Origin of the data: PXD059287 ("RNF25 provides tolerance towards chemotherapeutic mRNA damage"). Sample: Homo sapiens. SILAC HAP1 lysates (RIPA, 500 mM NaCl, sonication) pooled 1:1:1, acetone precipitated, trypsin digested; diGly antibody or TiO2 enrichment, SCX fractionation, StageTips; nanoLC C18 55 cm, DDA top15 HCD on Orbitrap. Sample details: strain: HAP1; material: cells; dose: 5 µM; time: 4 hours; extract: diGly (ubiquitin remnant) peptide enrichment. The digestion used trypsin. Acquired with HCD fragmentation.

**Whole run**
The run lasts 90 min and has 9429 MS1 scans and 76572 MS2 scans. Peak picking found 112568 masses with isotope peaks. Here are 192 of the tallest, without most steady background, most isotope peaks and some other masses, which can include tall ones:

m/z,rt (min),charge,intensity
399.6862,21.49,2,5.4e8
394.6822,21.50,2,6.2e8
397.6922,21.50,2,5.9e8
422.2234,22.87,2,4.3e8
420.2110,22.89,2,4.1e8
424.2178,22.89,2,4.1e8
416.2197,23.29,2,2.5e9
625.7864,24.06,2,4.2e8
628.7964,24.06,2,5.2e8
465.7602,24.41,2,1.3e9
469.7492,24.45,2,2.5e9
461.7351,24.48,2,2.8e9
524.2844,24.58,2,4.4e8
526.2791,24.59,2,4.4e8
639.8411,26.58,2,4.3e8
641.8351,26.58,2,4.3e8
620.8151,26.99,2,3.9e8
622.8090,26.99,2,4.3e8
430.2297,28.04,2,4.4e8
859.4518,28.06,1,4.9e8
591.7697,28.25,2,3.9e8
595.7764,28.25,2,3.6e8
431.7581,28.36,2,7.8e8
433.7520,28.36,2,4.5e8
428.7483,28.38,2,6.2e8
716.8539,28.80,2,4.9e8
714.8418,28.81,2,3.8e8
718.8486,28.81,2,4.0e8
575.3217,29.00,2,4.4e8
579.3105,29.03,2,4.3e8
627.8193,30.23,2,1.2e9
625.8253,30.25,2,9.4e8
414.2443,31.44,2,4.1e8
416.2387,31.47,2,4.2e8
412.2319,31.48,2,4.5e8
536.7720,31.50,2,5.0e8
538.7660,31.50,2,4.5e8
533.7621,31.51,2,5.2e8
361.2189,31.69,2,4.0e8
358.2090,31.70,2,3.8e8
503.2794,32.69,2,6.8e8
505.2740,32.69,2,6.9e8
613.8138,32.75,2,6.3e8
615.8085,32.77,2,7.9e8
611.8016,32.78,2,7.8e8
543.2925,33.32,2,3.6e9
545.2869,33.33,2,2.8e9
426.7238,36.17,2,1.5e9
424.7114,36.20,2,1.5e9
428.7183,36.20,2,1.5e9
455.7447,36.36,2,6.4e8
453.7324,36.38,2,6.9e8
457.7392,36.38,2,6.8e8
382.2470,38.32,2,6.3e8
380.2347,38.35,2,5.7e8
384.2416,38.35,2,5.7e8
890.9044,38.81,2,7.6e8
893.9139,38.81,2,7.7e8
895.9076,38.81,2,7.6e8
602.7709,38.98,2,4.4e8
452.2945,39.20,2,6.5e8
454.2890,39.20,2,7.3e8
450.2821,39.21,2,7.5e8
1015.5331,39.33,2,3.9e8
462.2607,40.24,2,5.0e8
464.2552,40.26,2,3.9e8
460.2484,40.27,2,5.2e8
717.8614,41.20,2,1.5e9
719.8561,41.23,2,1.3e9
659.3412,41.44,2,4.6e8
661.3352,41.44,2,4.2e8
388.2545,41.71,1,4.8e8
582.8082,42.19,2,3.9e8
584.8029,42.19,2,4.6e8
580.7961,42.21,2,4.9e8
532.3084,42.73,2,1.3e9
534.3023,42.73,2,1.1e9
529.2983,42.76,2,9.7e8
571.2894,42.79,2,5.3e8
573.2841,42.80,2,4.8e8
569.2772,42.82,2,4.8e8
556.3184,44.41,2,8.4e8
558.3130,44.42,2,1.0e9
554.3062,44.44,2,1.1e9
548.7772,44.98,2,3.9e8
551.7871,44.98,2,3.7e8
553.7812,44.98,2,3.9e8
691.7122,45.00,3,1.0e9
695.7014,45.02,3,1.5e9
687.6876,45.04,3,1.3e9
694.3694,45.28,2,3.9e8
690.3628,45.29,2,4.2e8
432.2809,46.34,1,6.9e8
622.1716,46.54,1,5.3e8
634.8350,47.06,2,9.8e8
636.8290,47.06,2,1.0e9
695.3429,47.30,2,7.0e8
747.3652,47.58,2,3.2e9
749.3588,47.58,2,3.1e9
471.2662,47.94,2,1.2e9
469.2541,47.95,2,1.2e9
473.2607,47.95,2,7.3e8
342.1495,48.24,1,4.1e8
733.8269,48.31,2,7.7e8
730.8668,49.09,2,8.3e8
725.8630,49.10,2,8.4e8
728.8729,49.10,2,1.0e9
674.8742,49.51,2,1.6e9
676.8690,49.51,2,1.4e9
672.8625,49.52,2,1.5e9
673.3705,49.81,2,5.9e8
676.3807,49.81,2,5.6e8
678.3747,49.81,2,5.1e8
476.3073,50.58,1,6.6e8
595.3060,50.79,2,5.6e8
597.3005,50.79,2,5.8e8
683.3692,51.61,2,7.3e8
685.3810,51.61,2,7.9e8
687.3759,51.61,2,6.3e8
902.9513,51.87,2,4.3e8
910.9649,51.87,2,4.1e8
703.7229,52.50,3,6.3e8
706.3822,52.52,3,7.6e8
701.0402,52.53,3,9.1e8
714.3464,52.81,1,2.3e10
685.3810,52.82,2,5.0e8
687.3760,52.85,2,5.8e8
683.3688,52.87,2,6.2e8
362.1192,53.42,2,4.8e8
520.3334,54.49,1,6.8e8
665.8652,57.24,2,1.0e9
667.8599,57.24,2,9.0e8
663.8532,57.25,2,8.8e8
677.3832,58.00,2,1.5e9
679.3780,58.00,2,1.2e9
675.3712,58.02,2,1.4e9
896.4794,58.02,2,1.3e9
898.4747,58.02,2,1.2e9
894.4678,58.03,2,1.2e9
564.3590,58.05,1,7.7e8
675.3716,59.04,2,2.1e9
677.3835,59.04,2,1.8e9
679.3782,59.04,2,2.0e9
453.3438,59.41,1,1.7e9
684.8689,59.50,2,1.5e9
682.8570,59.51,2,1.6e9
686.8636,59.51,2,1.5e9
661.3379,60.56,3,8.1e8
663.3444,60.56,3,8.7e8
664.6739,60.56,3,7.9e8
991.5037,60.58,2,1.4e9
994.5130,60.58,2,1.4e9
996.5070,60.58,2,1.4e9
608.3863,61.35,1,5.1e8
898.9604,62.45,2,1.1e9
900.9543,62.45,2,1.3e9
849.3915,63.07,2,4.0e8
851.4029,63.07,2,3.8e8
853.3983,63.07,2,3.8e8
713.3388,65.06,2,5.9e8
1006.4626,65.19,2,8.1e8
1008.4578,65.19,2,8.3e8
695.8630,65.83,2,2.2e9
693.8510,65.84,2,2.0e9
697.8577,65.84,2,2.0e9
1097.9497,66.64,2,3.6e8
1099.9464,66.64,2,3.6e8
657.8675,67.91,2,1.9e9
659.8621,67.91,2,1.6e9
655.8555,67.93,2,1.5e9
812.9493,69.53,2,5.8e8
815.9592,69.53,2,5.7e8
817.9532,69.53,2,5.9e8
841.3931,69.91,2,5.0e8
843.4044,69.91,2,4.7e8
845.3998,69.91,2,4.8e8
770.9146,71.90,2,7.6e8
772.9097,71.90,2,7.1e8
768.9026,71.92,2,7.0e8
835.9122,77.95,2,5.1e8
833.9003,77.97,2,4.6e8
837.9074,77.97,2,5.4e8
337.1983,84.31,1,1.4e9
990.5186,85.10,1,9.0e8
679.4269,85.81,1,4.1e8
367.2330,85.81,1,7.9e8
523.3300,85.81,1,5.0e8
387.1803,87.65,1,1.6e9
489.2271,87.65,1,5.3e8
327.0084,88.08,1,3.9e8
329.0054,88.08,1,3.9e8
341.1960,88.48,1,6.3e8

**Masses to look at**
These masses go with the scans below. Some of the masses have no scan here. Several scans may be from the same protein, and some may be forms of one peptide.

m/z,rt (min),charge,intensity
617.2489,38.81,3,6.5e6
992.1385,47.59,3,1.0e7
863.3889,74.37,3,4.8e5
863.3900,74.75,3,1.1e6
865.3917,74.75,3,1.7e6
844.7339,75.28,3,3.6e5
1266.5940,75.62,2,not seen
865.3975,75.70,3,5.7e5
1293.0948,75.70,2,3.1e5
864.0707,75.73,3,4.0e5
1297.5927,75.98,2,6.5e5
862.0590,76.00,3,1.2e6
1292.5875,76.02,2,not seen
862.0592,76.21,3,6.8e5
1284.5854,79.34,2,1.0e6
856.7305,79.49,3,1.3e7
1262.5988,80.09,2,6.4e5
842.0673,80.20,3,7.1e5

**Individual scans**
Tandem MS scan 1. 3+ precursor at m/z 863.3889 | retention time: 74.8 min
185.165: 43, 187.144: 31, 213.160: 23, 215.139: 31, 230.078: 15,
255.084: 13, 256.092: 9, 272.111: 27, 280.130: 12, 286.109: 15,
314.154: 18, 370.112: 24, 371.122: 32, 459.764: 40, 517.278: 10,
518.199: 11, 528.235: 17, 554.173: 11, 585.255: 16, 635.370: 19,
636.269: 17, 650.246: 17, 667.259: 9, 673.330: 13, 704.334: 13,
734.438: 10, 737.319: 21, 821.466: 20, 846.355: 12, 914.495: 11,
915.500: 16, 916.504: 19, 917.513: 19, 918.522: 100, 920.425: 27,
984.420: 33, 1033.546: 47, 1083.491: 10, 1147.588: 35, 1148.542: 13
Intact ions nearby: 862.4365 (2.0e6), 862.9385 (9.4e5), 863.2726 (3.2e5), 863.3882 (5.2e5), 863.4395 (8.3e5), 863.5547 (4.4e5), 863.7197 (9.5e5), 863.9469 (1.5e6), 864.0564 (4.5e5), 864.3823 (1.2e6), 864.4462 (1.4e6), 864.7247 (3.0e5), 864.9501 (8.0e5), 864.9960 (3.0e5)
ID: LVSSPC[+125.0477]C[+125.0477]IVTSTYGW[+3.9949]TANM[+15.9949]ER (confidence 0.40); alternatively none of these (confidence 0.60)
Protein: Heat shock protein HSP 90-beta (HSP90AB1, P08238), if the peptide is right
Peak identities: 185.17: a2 | 213.16: b2 | 636.27: y5 | 673.33: y6-CH4SO | 737.32: y6 | 920.43: y8-CH4SO | 984.42: y8 | 1083.49: y9-CH4SO

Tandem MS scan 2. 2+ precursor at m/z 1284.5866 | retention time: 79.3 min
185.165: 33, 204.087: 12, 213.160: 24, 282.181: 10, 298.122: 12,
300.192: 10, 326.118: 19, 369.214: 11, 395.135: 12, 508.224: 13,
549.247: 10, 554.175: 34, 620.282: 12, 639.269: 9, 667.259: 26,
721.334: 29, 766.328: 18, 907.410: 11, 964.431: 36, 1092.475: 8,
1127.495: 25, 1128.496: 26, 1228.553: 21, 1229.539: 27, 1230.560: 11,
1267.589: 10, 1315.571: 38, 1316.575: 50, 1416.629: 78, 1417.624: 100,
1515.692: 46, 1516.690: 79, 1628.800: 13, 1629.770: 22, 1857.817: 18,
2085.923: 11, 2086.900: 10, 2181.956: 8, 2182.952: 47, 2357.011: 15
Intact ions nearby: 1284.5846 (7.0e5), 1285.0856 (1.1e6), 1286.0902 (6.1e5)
ID: LVSSPC[+125.0477]C[+125.0477]IVTSTYGWTANMER (confidence 0.90)
Protein: Heat shock protein HSP 90-beta (HSP90AB1, P08238)
Peak identities: 185.17: a2 | 213.16: b2 | 282.18: b3-H2O | 298.12: PC[+125.0477]-CO internal | 300.19: b3 | 326.12: PC[+125.0477] internal | 369.21: b4-H2O | 508.22: TYGW internal | 549.25: y4 | 554.18: PC[+125.0477]C[+125.0477] internal | 620.28: y5 | 667.26: PC[+125.0477]C[+125.0477]I internal | 721.33: y6 | 766.33: PC[+125.0477]C[+125.0477]IV internal | 907.41: y7 | 964.43: y8 | 1127.50: y9 | 1128.50: y9 13C | 1228.55: y10 | 1315.57: y11 | 1316.58: y11 13C | 1416.63: y12 | 1417.62: y12 13C | 1515.69: y13 | 1516.69: y13 13C | 2181.96: y17

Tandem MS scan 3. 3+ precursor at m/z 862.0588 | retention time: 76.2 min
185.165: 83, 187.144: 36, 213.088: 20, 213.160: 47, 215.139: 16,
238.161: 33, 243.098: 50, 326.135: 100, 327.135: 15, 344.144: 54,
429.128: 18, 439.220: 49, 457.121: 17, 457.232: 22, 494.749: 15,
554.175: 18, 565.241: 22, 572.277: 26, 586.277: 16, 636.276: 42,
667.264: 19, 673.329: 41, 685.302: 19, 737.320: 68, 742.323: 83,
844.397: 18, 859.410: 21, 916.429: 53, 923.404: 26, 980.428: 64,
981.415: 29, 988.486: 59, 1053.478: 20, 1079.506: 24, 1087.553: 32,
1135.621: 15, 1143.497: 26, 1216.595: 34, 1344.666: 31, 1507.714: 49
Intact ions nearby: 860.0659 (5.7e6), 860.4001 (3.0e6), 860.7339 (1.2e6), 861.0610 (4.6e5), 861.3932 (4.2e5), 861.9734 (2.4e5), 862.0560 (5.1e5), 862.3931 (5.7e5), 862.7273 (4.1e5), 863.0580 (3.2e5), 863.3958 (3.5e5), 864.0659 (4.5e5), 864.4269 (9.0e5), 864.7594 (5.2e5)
Against scan 2, this peptide measures about 16.00 Da heavier. The peaks in common include scan 2's b2. Shifted by that mass: that scan's y4 to 565.24, y5 to 636.28, y6 to 737.32, y7 to 923.40, y8 to 980.43.
ID: LVSSPC[+125.0477]C[+125.0477]IVTSTYGWTANM[+15.9949]ER (confidence 0.90)
Protein: Heat shock protein HSP 90-beta (HSP90AB1, P08238)
Peak identities: 185.17: a2 | 213.16: b2 | 554.18: PC[+125.0477]C[+125.0477] internal | 565.24: y4 | 572.28: y5-CH4SO | 636.28: y5 | 673.33: y6-CH4SO | 737.32: y6 | 859.41: y7-CH4SO | 916.43: y8-CH4SO | 923.40: y7 | 980.43: y8 | 1053.48: b8 | 1143.50: y9

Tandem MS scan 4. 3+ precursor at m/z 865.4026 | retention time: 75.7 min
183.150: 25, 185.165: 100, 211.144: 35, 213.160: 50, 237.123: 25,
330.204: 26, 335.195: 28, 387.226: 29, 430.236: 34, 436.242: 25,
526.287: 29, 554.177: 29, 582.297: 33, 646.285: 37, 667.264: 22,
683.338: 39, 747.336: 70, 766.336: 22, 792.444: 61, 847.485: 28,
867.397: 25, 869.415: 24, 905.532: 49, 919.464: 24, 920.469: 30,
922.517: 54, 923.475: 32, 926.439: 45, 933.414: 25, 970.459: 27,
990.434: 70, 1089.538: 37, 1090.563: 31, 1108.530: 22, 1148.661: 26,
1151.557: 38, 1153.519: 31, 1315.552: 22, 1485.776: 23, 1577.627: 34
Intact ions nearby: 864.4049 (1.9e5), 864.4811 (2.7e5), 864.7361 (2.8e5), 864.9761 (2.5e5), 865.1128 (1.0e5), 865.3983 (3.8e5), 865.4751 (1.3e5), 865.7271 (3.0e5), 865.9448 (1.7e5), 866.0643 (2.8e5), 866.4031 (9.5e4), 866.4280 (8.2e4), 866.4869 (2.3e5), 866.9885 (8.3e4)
Against scan 3, the neutral mass is about 10.03 Da heavier. Shared peaks include that scan's b2. Moved by the same mass: that scan's y6 to 747.34, y7 to 933.41.
ID: LVSSPC[+125.0477]C[+125.0477]IVTSTYGWTANM[+15.9949]ER[+10.0083] (confidence 0.90)
Protein: Heat shock protein HSP 90-beta (HSP90AB1, P08238)
Peak identities: 185.17: a2 | 213.16: b2 | 387.23: b4 | 554.18: PC[+125.0477]C[+125.0477] internal | 646.29: y5 | 683.34: y6-CH4SO | 747.34: y6 | 869.42: y7-CH4SO | 926.44: y8-CH4SO | 933.41: y7 | 990.43: y8

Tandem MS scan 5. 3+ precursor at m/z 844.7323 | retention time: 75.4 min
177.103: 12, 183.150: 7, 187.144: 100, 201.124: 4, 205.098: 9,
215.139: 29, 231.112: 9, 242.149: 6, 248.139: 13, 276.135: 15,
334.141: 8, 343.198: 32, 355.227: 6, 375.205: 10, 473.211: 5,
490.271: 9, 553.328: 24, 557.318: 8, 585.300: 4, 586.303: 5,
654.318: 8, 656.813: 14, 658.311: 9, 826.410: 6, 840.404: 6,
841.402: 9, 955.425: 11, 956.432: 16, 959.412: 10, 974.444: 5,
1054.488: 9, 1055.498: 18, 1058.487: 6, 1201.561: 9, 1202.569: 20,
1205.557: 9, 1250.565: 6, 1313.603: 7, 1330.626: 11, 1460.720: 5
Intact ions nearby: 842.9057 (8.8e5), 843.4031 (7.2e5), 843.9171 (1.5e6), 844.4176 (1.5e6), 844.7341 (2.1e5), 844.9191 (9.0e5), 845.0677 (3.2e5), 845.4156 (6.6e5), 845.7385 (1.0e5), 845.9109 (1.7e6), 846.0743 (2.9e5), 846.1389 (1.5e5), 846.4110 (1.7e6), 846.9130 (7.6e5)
ID: GFEVVYM[+15.9949]TEPIDEYC[+125.0477]VQQLK (confidence 0.35); alternatively none of these (confidence 0.65)
Protein: Heat shock protein HSP 90-beta (HSP90AB1, P08238) (or a close relative), if the peptide is right
Peak identities: 177.10: a2 | 205.10: b2 | 334.14: b3 | 826.41: y6-NH3 | 1250.57: y9 | 1460.72: y11

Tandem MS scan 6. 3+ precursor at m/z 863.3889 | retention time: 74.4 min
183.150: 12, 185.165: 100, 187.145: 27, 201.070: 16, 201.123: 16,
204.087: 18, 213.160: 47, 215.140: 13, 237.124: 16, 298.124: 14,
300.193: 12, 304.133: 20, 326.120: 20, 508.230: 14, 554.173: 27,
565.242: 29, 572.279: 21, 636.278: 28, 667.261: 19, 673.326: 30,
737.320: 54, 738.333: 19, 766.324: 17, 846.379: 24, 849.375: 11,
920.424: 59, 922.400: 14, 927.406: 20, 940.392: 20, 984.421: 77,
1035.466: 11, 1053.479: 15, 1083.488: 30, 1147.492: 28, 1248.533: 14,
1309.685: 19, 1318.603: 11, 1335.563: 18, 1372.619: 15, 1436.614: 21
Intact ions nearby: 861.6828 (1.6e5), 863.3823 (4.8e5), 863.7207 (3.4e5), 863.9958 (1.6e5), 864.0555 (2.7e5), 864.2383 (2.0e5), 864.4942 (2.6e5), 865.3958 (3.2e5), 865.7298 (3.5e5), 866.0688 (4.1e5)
ID: LVSSPC[+125.0477]C[+125.0477]IVTSTYGW[+3.9949]TANM[+15.9949]ER (confidence 0.40); alternatively none of these (confidence 0.60)
Protein: Heat shock protein HSP 90-beta (HSP90AB1, P08238), if the peptide is right
Peak identities: 185.17: a2 | 201.12: VT internal | 213.16: b2 | 298.12: PC[+125.0477]-CO internal | 300.19: b3 | 326.12: PC[+125.0477] internal | 554.17: PC[+125.0477]C[+125.0477] internal | 565.24: y4 | 572.28: y5-CH4SO | 636.28: y5 | 667.26: PC[+125.0477]C[+125.0477]I internal | 673.33: y6-CH4SO | 737.32: y6 | 766.32: PC[+125.0477]C[+125.0477]IV internal | 920.42: y8-CH4SO | 927.41: y7 | 940.39: b7 | 984.42: y8 | 1035.47: b8-H2O | 1053.48: b8 | 1083.49: y9-CH4SO | 1147.49: y9 | 1248.53: y10 | 1335.56: y11 | 1372.62: y12-CH4SO | 1436.61: y12

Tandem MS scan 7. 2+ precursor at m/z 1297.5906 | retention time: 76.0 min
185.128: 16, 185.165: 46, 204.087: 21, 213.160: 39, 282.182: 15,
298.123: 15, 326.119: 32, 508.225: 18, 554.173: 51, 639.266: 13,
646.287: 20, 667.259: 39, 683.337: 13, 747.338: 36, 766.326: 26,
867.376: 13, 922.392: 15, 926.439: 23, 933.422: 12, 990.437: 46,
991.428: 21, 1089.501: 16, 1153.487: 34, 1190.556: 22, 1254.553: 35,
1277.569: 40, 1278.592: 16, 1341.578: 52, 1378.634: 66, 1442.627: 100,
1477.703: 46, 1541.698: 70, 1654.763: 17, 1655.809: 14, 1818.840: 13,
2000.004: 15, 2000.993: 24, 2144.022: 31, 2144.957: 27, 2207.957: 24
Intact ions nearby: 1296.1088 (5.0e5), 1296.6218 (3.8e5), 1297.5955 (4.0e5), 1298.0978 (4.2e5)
Same neutral mass as scan 4, in a different charge state and at about the same time. Recurring here: scan 4's b2, y5, y6, y7 and y8.
ID: LVSSPC[+125.0477]C[+125.0477]IVTSTYGWTANM[+15.9949]ER[+10.0083] (confidence 0.90)
Protein: Heat shock protein HSP 90-beta (HSP90AB1, P08238)
Peak identities: 185.13: y1 | 185.17: a2 | 213.16: b2 | 282.18: b3-H2O | 298.12: PC[+125.0477]-CO internal | 326.12: PC[+125.0477] internal | 508.23: TYGW internal | 554.17: PC[+125.0477]C[+125.0477] internal | 646.29: y5 | 667.26: PC[+125.0477]C[+125.0477]I internal | 683.34: y6-CH4SO | 747.34: y6 | 766.33: PC[+125.0477]C[+125.0477]IV internal | 867.38: PC[+125.0477]C[+125.0477]IVT internal | 922.39: b7-H2O | 926.44: y8-CH4SO | 933.42: y7 | 990.44: y8 | 1089.50: y9-CH4SO | 1153.49: y9 | 1190.56: y10-CH4SO | 1254.55: y10 | 1341.58: y11 | 1378.63: y12-CH4SO | 1442.63: y12 | 1477.70: y13-CH4SO | 1541.70: y13 | 1654.76: y14 | 1818.84: y15-CH4SO | 2207.96: y17

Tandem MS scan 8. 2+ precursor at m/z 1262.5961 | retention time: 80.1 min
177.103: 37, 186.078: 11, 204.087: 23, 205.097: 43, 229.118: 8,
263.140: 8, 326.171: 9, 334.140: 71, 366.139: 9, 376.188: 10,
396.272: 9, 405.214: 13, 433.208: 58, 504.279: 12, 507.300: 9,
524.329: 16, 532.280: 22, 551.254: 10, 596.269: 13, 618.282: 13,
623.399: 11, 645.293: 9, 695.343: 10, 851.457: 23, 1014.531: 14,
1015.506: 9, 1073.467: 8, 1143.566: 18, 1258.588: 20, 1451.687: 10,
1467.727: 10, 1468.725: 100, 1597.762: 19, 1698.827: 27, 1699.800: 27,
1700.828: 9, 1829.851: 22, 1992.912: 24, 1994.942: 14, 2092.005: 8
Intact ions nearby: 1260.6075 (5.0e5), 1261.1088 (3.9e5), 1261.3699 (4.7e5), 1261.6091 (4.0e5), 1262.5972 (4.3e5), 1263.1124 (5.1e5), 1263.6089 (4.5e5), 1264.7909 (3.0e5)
ID: GFEVVYMTEPIDEYC[+125.0477]VQQLK[+8.0142] (confidence 0.90)
Protein: Heat shock protein HSP 90-beta (HSP90AB1, P08238) (or a close relative)
Peak identities: 177.10: a2 | 205.10: b2 | 229.12: EV internal | 263.14: VY internal | 326.17: PID internal | 334.14: b3 | 376.19: FEV internal | 396.27: y3 | 405.21: a4 | 433.21: b4 | 507.30: y4-NH3 | 524.33: y4 | 532.28: b5 | 618.28: PIDEY internal | 623.40: y5 | 695.34: b6 | 851.46: y6 | 1014.53: y7 | 1143.57: y8 | 1258.59: y9 | 1451.69: y11-NH3 | 1468.73: y11 | 1597.76: y12 | 1698.83: y13 | 1829.85: y14 | 1992.91: y15 | 2092.01: y16

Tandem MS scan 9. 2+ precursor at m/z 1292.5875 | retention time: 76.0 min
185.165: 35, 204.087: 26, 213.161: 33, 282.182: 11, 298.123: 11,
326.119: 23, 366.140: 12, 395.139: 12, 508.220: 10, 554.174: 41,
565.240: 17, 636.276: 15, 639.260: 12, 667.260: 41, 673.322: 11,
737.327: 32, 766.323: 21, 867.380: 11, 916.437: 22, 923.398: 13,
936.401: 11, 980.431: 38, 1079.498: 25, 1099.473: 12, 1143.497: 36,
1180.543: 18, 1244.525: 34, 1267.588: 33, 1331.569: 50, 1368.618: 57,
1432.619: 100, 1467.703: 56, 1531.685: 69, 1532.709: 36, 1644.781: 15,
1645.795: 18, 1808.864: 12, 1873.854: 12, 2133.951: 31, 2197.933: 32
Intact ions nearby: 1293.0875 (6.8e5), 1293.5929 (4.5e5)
The same neutral mass as scan 3, in a different charge state and at about the same time. The peaks in common include scan 3's b2, y4, y5, y6, y7, y8 and y9.
ID: LVSSPC[+125.0477]C[+125.0477]IVTSTYGWTANM[+15.9949]ER (confidence 0.90)
Protein: Heat shock protein HSP 90-beta (HSP90AB1, P08238)
Peak identities: 185.17: a2 | 213.16: b2 | 282.18: b3-H2O | 298.12: PC[+125.0477]-CO internal | 326.12: PC[+125.0477] internal | 508.22: TYGW internal | 554.17: PC[+125.0477]C[+125.0477] internal | 565.24: y4 | 636.28: y5 | 667.26: PC[+125.0477]C[+125.0477]I internal | 673.32: y6-CH4SO | 737.33: y6 | 766.32: PC[+125.0477]C[+125.0477]IV internal | 867.38: PC[+125.0477]C[+125.0477]IVT internal | 923.40: y7 | 980.43: y8 | 1079.50: y9-CH4SO | 1099.47: y17^2+ | 1143.50: y9 | 1180.54: y10-CH4SO | 1244.53: y10 | 1331.57: y11 | 1368.62: y12-CH4SO | 1432.62: y12 | 1531.69: y13 | 1644.78: y14 | 1645.80: y14 13C | 2133.95: b18 | 2197.93: y17

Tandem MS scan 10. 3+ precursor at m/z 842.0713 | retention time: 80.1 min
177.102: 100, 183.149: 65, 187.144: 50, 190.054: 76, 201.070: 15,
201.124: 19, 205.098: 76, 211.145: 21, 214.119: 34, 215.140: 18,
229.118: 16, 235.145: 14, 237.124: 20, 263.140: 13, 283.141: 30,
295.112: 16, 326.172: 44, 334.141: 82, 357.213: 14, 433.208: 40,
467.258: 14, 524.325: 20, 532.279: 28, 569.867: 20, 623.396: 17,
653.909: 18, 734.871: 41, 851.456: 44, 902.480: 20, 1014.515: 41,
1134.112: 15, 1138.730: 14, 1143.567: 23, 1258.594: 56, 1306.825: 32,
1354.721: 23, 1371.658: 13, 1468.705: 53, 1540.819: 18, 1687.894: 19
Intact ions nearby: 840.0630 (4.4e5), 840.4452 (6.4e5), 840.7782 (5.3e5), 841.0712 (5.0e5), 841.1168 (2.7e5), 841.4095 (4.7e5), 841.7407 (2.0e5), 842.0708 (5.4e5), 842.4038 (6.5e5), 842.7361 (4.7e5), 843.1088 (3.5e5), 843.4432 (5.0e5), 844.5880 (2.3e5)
Same neutral mass as scan 8, in a different charge state and at about the same time. The peaks in common include that scan's b5, y4, y5, y6, y7, y8, y9 and y11.
ID: GFEVVYMTEPIDEYC[+125.0477]VQQLK[+8.0142] (confidence 0.90)
Protein: Heat shock protein HSP 90-beta (HSP90AB1, P08238) (or a close relative)
Peak identities: 177.10: a2 | 183.15: PI-CO internal | 201.12: EV-CO internal | 205.10: b2 | 211.15: PI internal | 229.12: EV internal | 235.15: VY-CO internal | 263.14: VY internal | 295.11: YM internal | 326.17: PID internal | 334.14: b3 | 433.21: b4 | 524.33: y4 | 532.28: b5 | 623.40: y5 | 734.87: y11^2+ | 851.46: y6 | 1014.52: y7 | 1143.57: y8 | 1258.59: y9 | 1371.66: y10 | 1468.71: y11

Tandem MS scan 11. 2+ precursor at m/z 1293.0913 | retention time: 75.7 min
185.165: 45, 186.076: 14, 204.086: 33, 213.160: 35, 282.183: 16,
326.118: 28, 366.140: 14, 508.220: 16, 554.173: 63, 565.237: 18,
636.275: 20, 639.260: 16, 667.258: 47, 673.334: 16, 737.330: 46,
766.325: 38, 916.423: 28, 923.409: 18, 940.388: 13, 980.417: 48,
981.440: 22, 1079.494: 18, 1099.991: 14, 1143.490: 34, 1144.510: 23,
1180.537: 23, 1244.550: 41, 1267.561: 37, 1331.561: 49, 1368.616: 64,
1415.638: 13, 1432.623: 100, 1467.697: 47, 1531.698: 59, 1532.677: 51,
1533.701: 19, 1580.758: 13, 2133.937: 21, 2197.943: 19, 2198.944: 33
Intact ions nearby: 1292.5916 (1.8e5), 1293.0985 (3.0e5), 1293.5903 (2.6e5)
ID: LVSSPC[+125.0477]C[+125.0477]IVTSTYGWTANM[+15.9949]ER with an M+1 precursor (confidence 0.90)
Protein: Heat shock protein HSP 90-beta (HSP90AB1, P08238)
Peak identities: 185.17: a2 | 213.16: b2 | 282.18: b3-H2O | 326.12: PC[+125.0477] internal | 508.22: TYGW internal | 554.17: PC[+125.0477]C[+125.0477] internal | 565.24: y4 | 636.28: y5 | 667.26: PC[+125.0477]C[+125.0477]I internal | 737.33: y6 | 766.33: PC[+125.0477]C[+125.0477]IV internal | 916.42: y8-CH4SO | 923.41: y7 | 940.39: b7 | 980.42: y8 | 1079.49: y9-CH4SO | 1143.49: y9 | 1180.54: y10-CH4SO | 1244.55: y10 | 1331.56: y11 | 1368.62: y12-CH4SO | 1432.62: y12 | 1467.70: y13-CH4SO | 1531.70: y13 | 2133.94: b18 | 2197.94: y17 | 2198.94: y17 13C

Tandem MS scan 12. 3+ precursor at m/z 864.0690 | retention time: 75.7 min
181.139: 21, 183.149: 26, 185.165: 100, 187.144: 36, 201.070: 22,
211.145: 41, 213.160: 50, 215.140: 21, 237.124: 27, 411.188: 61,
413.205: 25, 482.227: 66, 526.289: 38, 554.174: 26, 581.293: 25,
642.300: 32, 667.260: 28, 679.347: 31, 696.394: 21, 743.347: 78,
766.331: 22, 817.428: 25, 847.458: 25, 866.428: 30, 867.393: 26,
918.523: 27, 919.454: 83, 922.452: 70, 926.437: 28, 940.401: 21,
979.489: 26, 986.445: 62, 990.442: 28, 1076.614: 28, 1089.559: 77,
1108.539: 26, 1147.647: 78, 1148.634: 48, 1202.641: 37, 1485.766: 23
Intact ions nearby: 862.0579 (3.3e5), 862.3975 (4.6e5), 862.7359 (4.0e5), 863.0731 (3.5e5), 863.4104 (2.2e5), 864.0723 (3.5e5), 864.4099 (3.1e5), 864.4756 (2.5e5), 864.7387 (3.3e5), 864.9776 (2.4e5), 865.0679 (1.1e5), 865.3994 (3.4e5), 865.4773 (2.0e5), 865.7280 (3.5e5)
Relative to scan 9, this peptide measures about 6.02 Da heavier. Shared peaks include scan 9's b2. Shifted by that mass: scan 9's y5 to 642.30, y6 to 743.35, y8 to 986.45.
ID: LVSSPC[+125.0477]C[+125.0477]IVTSTYGWTANM[+15.9949]ER[+6.0201] (confidence 0.85); alternatively none of these (confidence 0.15)
Protein: Heat shock protein HSP 90-beta (HSP90AB1, P08238)
Peak identities: 181.14: y1 | 185.17: a2 | 213.16: b2 | 554.17: PC[+125.0477]C[+125.0477] internal | 642.30: y5 | 667.26: PC[+125.0477]C[+125.0477]I internal | 679.35: y6-CH4SO | 743.35: y6 | 766.33: PC[+125.0477]C[+125.0477]IV internal | 922.45: y8-CH4SO | 940.40: b7 | 986.45: y8

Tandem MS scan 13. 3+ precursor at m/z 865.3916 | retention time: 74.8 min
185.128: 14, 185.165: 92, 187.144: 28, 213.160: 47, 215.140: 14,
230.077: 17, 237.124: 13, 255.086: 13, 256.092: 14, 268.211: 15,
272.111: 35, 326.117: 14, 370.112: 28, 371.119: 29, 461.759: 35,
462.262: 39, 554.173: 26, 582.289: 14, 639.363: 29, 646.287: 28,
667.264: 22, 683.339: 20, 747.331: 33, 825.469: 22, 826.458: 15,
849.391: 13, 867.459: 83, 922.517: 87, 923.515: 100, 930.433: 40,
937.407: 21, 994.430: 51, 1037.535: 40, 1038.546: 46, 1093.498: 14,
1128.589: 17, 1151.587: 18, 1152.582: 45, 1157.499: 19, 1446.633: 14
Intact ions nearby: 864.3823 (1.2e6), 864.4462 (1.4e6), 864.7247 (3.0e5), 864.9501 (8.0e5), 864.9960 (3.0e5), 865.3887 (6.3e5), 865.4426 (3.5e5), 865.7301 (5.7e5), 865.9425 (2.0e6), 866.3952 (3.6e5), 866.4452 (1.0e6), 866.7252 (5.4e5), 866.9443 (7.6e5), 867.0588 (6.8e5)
Same neutral mass as scan 7, at another charge. The peaks in common include scan 7's b2, y1, y5 and y6.
ID: LVSSPC[+125.0477]C[+125.0477]IVTSTYGWTANM[+15.9949]ER[+10.0083] (confidence 0.55); alternatively none of these (confidence 0.45)
Protein: Heat shock protein HSP 90-beta (HSP90AB1, P08238), if the peptide is right
Peak identities: 185.13: y1 | 185.17: a2 | 213.16: b2 | 582.29: y5-CH4SO | 646.29: y5 | 683.34: y6-CH4SO | 747.33: y6

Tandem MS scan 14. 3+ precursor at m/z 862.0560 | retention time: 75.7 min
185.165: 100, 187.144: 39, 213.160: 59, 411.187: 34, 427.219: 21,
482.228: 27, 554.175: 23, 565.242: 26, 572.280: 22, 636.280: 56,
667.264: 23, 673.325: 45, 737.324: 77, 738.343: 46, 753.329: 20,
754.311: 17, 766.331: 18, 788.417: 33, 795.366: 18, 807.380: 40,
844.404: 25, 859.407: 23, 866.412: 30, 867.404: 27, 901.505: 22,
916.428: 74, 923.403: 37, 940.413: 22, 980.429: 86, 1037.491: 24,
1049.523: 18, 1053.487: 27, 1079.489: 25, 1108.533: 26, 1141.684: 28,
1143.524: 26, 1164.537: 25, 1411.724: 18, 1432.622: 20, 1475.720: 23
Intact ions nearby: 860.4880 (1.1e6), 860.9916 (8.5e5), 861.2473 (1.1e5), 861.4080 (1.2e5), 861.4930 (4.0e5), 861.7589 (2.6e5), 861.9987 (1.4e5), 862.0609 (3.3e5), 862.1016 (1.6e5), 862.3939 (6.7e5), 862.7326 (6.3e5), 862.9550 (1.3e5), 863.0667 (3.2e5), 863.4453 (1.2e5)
The same precursor as scan 3 and at about the same time. Recurring here: that scan's b2, b8, y4, y5, y6, y7 and y8.
ID: LVSSPC[+125.0477]C[+125.0477]IVTSTYGWTANM[+15.9949]ER (confidence 0.90)
Protein: Heat shock protein HSP 90-beta (HSP90AB1, P08238)
Peak identities: 185.17: a2 | 213.16: b2 | 554.18: PC[+125.0477]C[+125.0477] internal | 565.24: y4 | 572.28: y5-CH4SO | 636.28: y5 | 667.26: PC[+125.0477]C[+125.0477]I internal | 673.33: y6-CH4SO | 737.32: y6 | 766.33: PC[+125.0477]C[+125.0477]IV internal | 859.41: y7-CH4SO | 916.43: y8-CH4SO | 923.40: y7 | 980.43: y8 | 1053.49: b8 | 1079.49: y9-CH4SO | 1432.62: y12

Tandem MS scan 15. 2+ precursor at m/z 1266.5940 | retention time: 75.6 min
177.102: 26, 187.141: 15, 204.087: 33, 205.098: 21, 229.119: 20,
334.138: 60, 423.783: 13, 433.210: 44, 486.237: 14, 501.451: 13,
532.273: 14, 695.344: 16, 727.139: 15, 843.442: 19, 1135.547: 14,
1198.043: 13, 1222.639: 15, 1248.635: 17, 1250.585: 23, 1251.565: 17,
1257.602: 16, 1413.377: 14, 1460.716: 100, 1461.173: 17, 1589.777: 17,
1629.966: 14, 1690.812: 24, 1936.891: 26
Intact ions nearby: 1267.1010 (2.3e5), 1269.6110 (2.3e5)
Against scan 10, this peptide measures about 7.98 Da heavier. The peaks in common include that scan's b2, b3, b4 and b5.
ID: GFEVVYM[+15.9949]TEPIDEYC[+125.0477]VQQLK (confidence 0.90)
Protein: Heat shock protein HSP 90-beta (HSP90AB1, P08238) (or a close relative)
Peak identities: 177.10: a2 | 205.10: b2 | 229.12: EV internal | 334.14: b3 | 433.21: b4 | 532.27: b5 | 695.34: b6 | 843.44: y6 | 1135.55: y8 | 1250.59: y9 | 1257.60: precursor-H2O^2+ | 1460.72: y11 | 1589.78: y12 | 1690.81: y13

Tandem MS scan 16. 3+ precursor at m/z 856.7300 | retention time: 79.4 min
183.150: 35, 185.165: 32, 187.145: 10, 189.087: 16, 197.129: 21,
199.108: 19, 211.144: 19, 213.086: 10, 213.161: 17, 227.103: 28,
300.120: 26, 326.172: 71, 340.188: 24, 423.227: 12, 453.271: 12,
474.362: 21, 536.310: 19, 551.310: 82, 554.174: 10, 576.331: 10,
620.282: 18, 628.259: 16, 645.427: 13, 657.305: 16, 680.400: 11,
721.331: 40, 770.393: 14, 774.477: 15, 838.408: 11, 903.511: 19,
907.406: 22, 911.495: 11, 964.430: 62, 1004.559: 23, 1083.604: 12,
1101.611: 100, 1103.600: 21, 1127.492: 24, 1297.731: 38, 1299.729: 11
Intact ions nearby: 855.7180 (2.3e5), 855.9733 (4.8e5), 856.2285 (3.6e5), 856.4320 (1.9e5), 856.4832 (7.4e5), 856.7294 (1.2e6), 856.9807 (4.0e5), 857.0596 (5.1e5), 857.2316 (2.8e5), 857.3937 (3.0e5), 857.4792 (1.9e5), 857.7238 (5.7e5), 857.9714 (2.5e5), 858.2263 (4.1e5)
The same neutral mass as scan 2, in a different charge state and at about the same time. Shared peaks include that scan's b2, y5, y6, y7, y8 and y9.
ID: LVSSPC[+125.0477]C[+125.0477]IVTSTYGWTANMER (confidence 0.90)
Protein: Heat shock protein HSP 90-beta (HSP90AB1, P08238)
Peak identities: 185.17: a2 | 213.16: b2 | 554.17: PC[+125.0477]C[+125.0477] internal | 620.28: y5 | 721.33: y6 | 907.41: y7 | 964.43: y8 | 1127.49: y9

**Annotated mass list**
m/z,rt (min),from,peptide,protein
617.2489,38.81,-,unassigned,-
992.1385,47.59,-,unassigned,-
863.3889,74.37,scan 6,LVSSPC[+125.0477]C[+125.0477]IVTSTYGW[+3.9949]TANM[+15.9949]ER (only a guess),"HSP90AB1, if the peptide is right"
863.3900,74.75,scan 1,LVSSPC[+125.0477]C[+125.0477]IVTSTYGW[+3.9949]TANM[+15.9949]ER (only a guess),"HSP90AB1, if the peptide is right"
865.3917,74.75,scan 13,LVSSPC[+125.0477]C[+125.0477]IVTSTYGWTANM[+15.9949]ER[+10.0083] (uncertain),"HSP90AB1, if the peptide is right"
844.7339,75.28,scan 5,GFEVVYM[+15.9949]TEPIDEYC[+125.0477]VQQLK (only a guess),"HSP90AB1 (or a close relative), if the peptide is right"
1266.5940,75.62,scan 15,GFEVVYM[+15.9949]TEPIDEYC[+125.0477]VQQLK,HSP90AB1 (or a close relative)
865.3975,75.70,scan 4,LVSSPC[+125.0477]C[+125.0477]IVTSTYGWTANM[+15.9949]ER[+10.0083],HSP90AB1
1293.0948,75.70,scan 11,LVSSPC[+125.0477]C[+125.0477]IVTSTYGWTANM[+15.9949]ER with an M+1 precursor,HSP90AB1
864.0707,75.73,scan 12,LVSSPC[+125.0477]C[+125.0477]IVTSTYGWTANM[+15.9949]ER[+6.0201],HSP90AB1
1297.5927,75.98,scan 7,LVSSPC[+125.0477]C[+125.0477]IVTSTYGWTANM[+15.9949]ER[+10.0083],HSP90AB1
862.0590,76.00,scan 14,LVSSPC[+125.0477]C[+125.0477]IVTSTYGWTANM[+15.9949]ER,HSP90AB1
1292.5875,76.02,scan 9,LVSSPC[+125.0477]C[+125.0477]IVTSTYGWTANM[+15.9949]ER,HSP90AB1
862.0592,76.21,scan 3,LVSSPC[+125.0477]C[+125.0477]IVTSTYGWTANM[+15.9949]ER,HSP90AB1
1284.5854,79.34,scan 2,LVSSPC[+125.0477]C[+125.0477]IVTSTYGWTANMER,HSP90AB1
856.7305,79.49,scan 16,LVSSPC[+125.0477]C[+125.0477]IVTSTYGWTANMER,HSP90AB1
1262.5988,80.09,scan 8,GFEVVYMTEPIDEYC[+125.0477]VQQLK[+8.0142],HSP90AB1 (or a close relative)
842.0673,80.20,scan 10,GFEVVYMTEPIDEYC[+125.0477]VQQLK[+8.0142],HSP90AB1 (or a close relative)

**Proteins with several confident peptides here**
- Scans 2, 3, 4, 7, 8, 9, 10, 11, 12, 14, 15 and 16: 2 peptides of Heat shock protein HSP 90-beta (HSP90AB1, P08238). These scans cover residues 507-526 and 584-604 of its 724 residues. 1 of the peptides could also come from a close relative. Scans 1, 5, 6 and 13 may belong here too.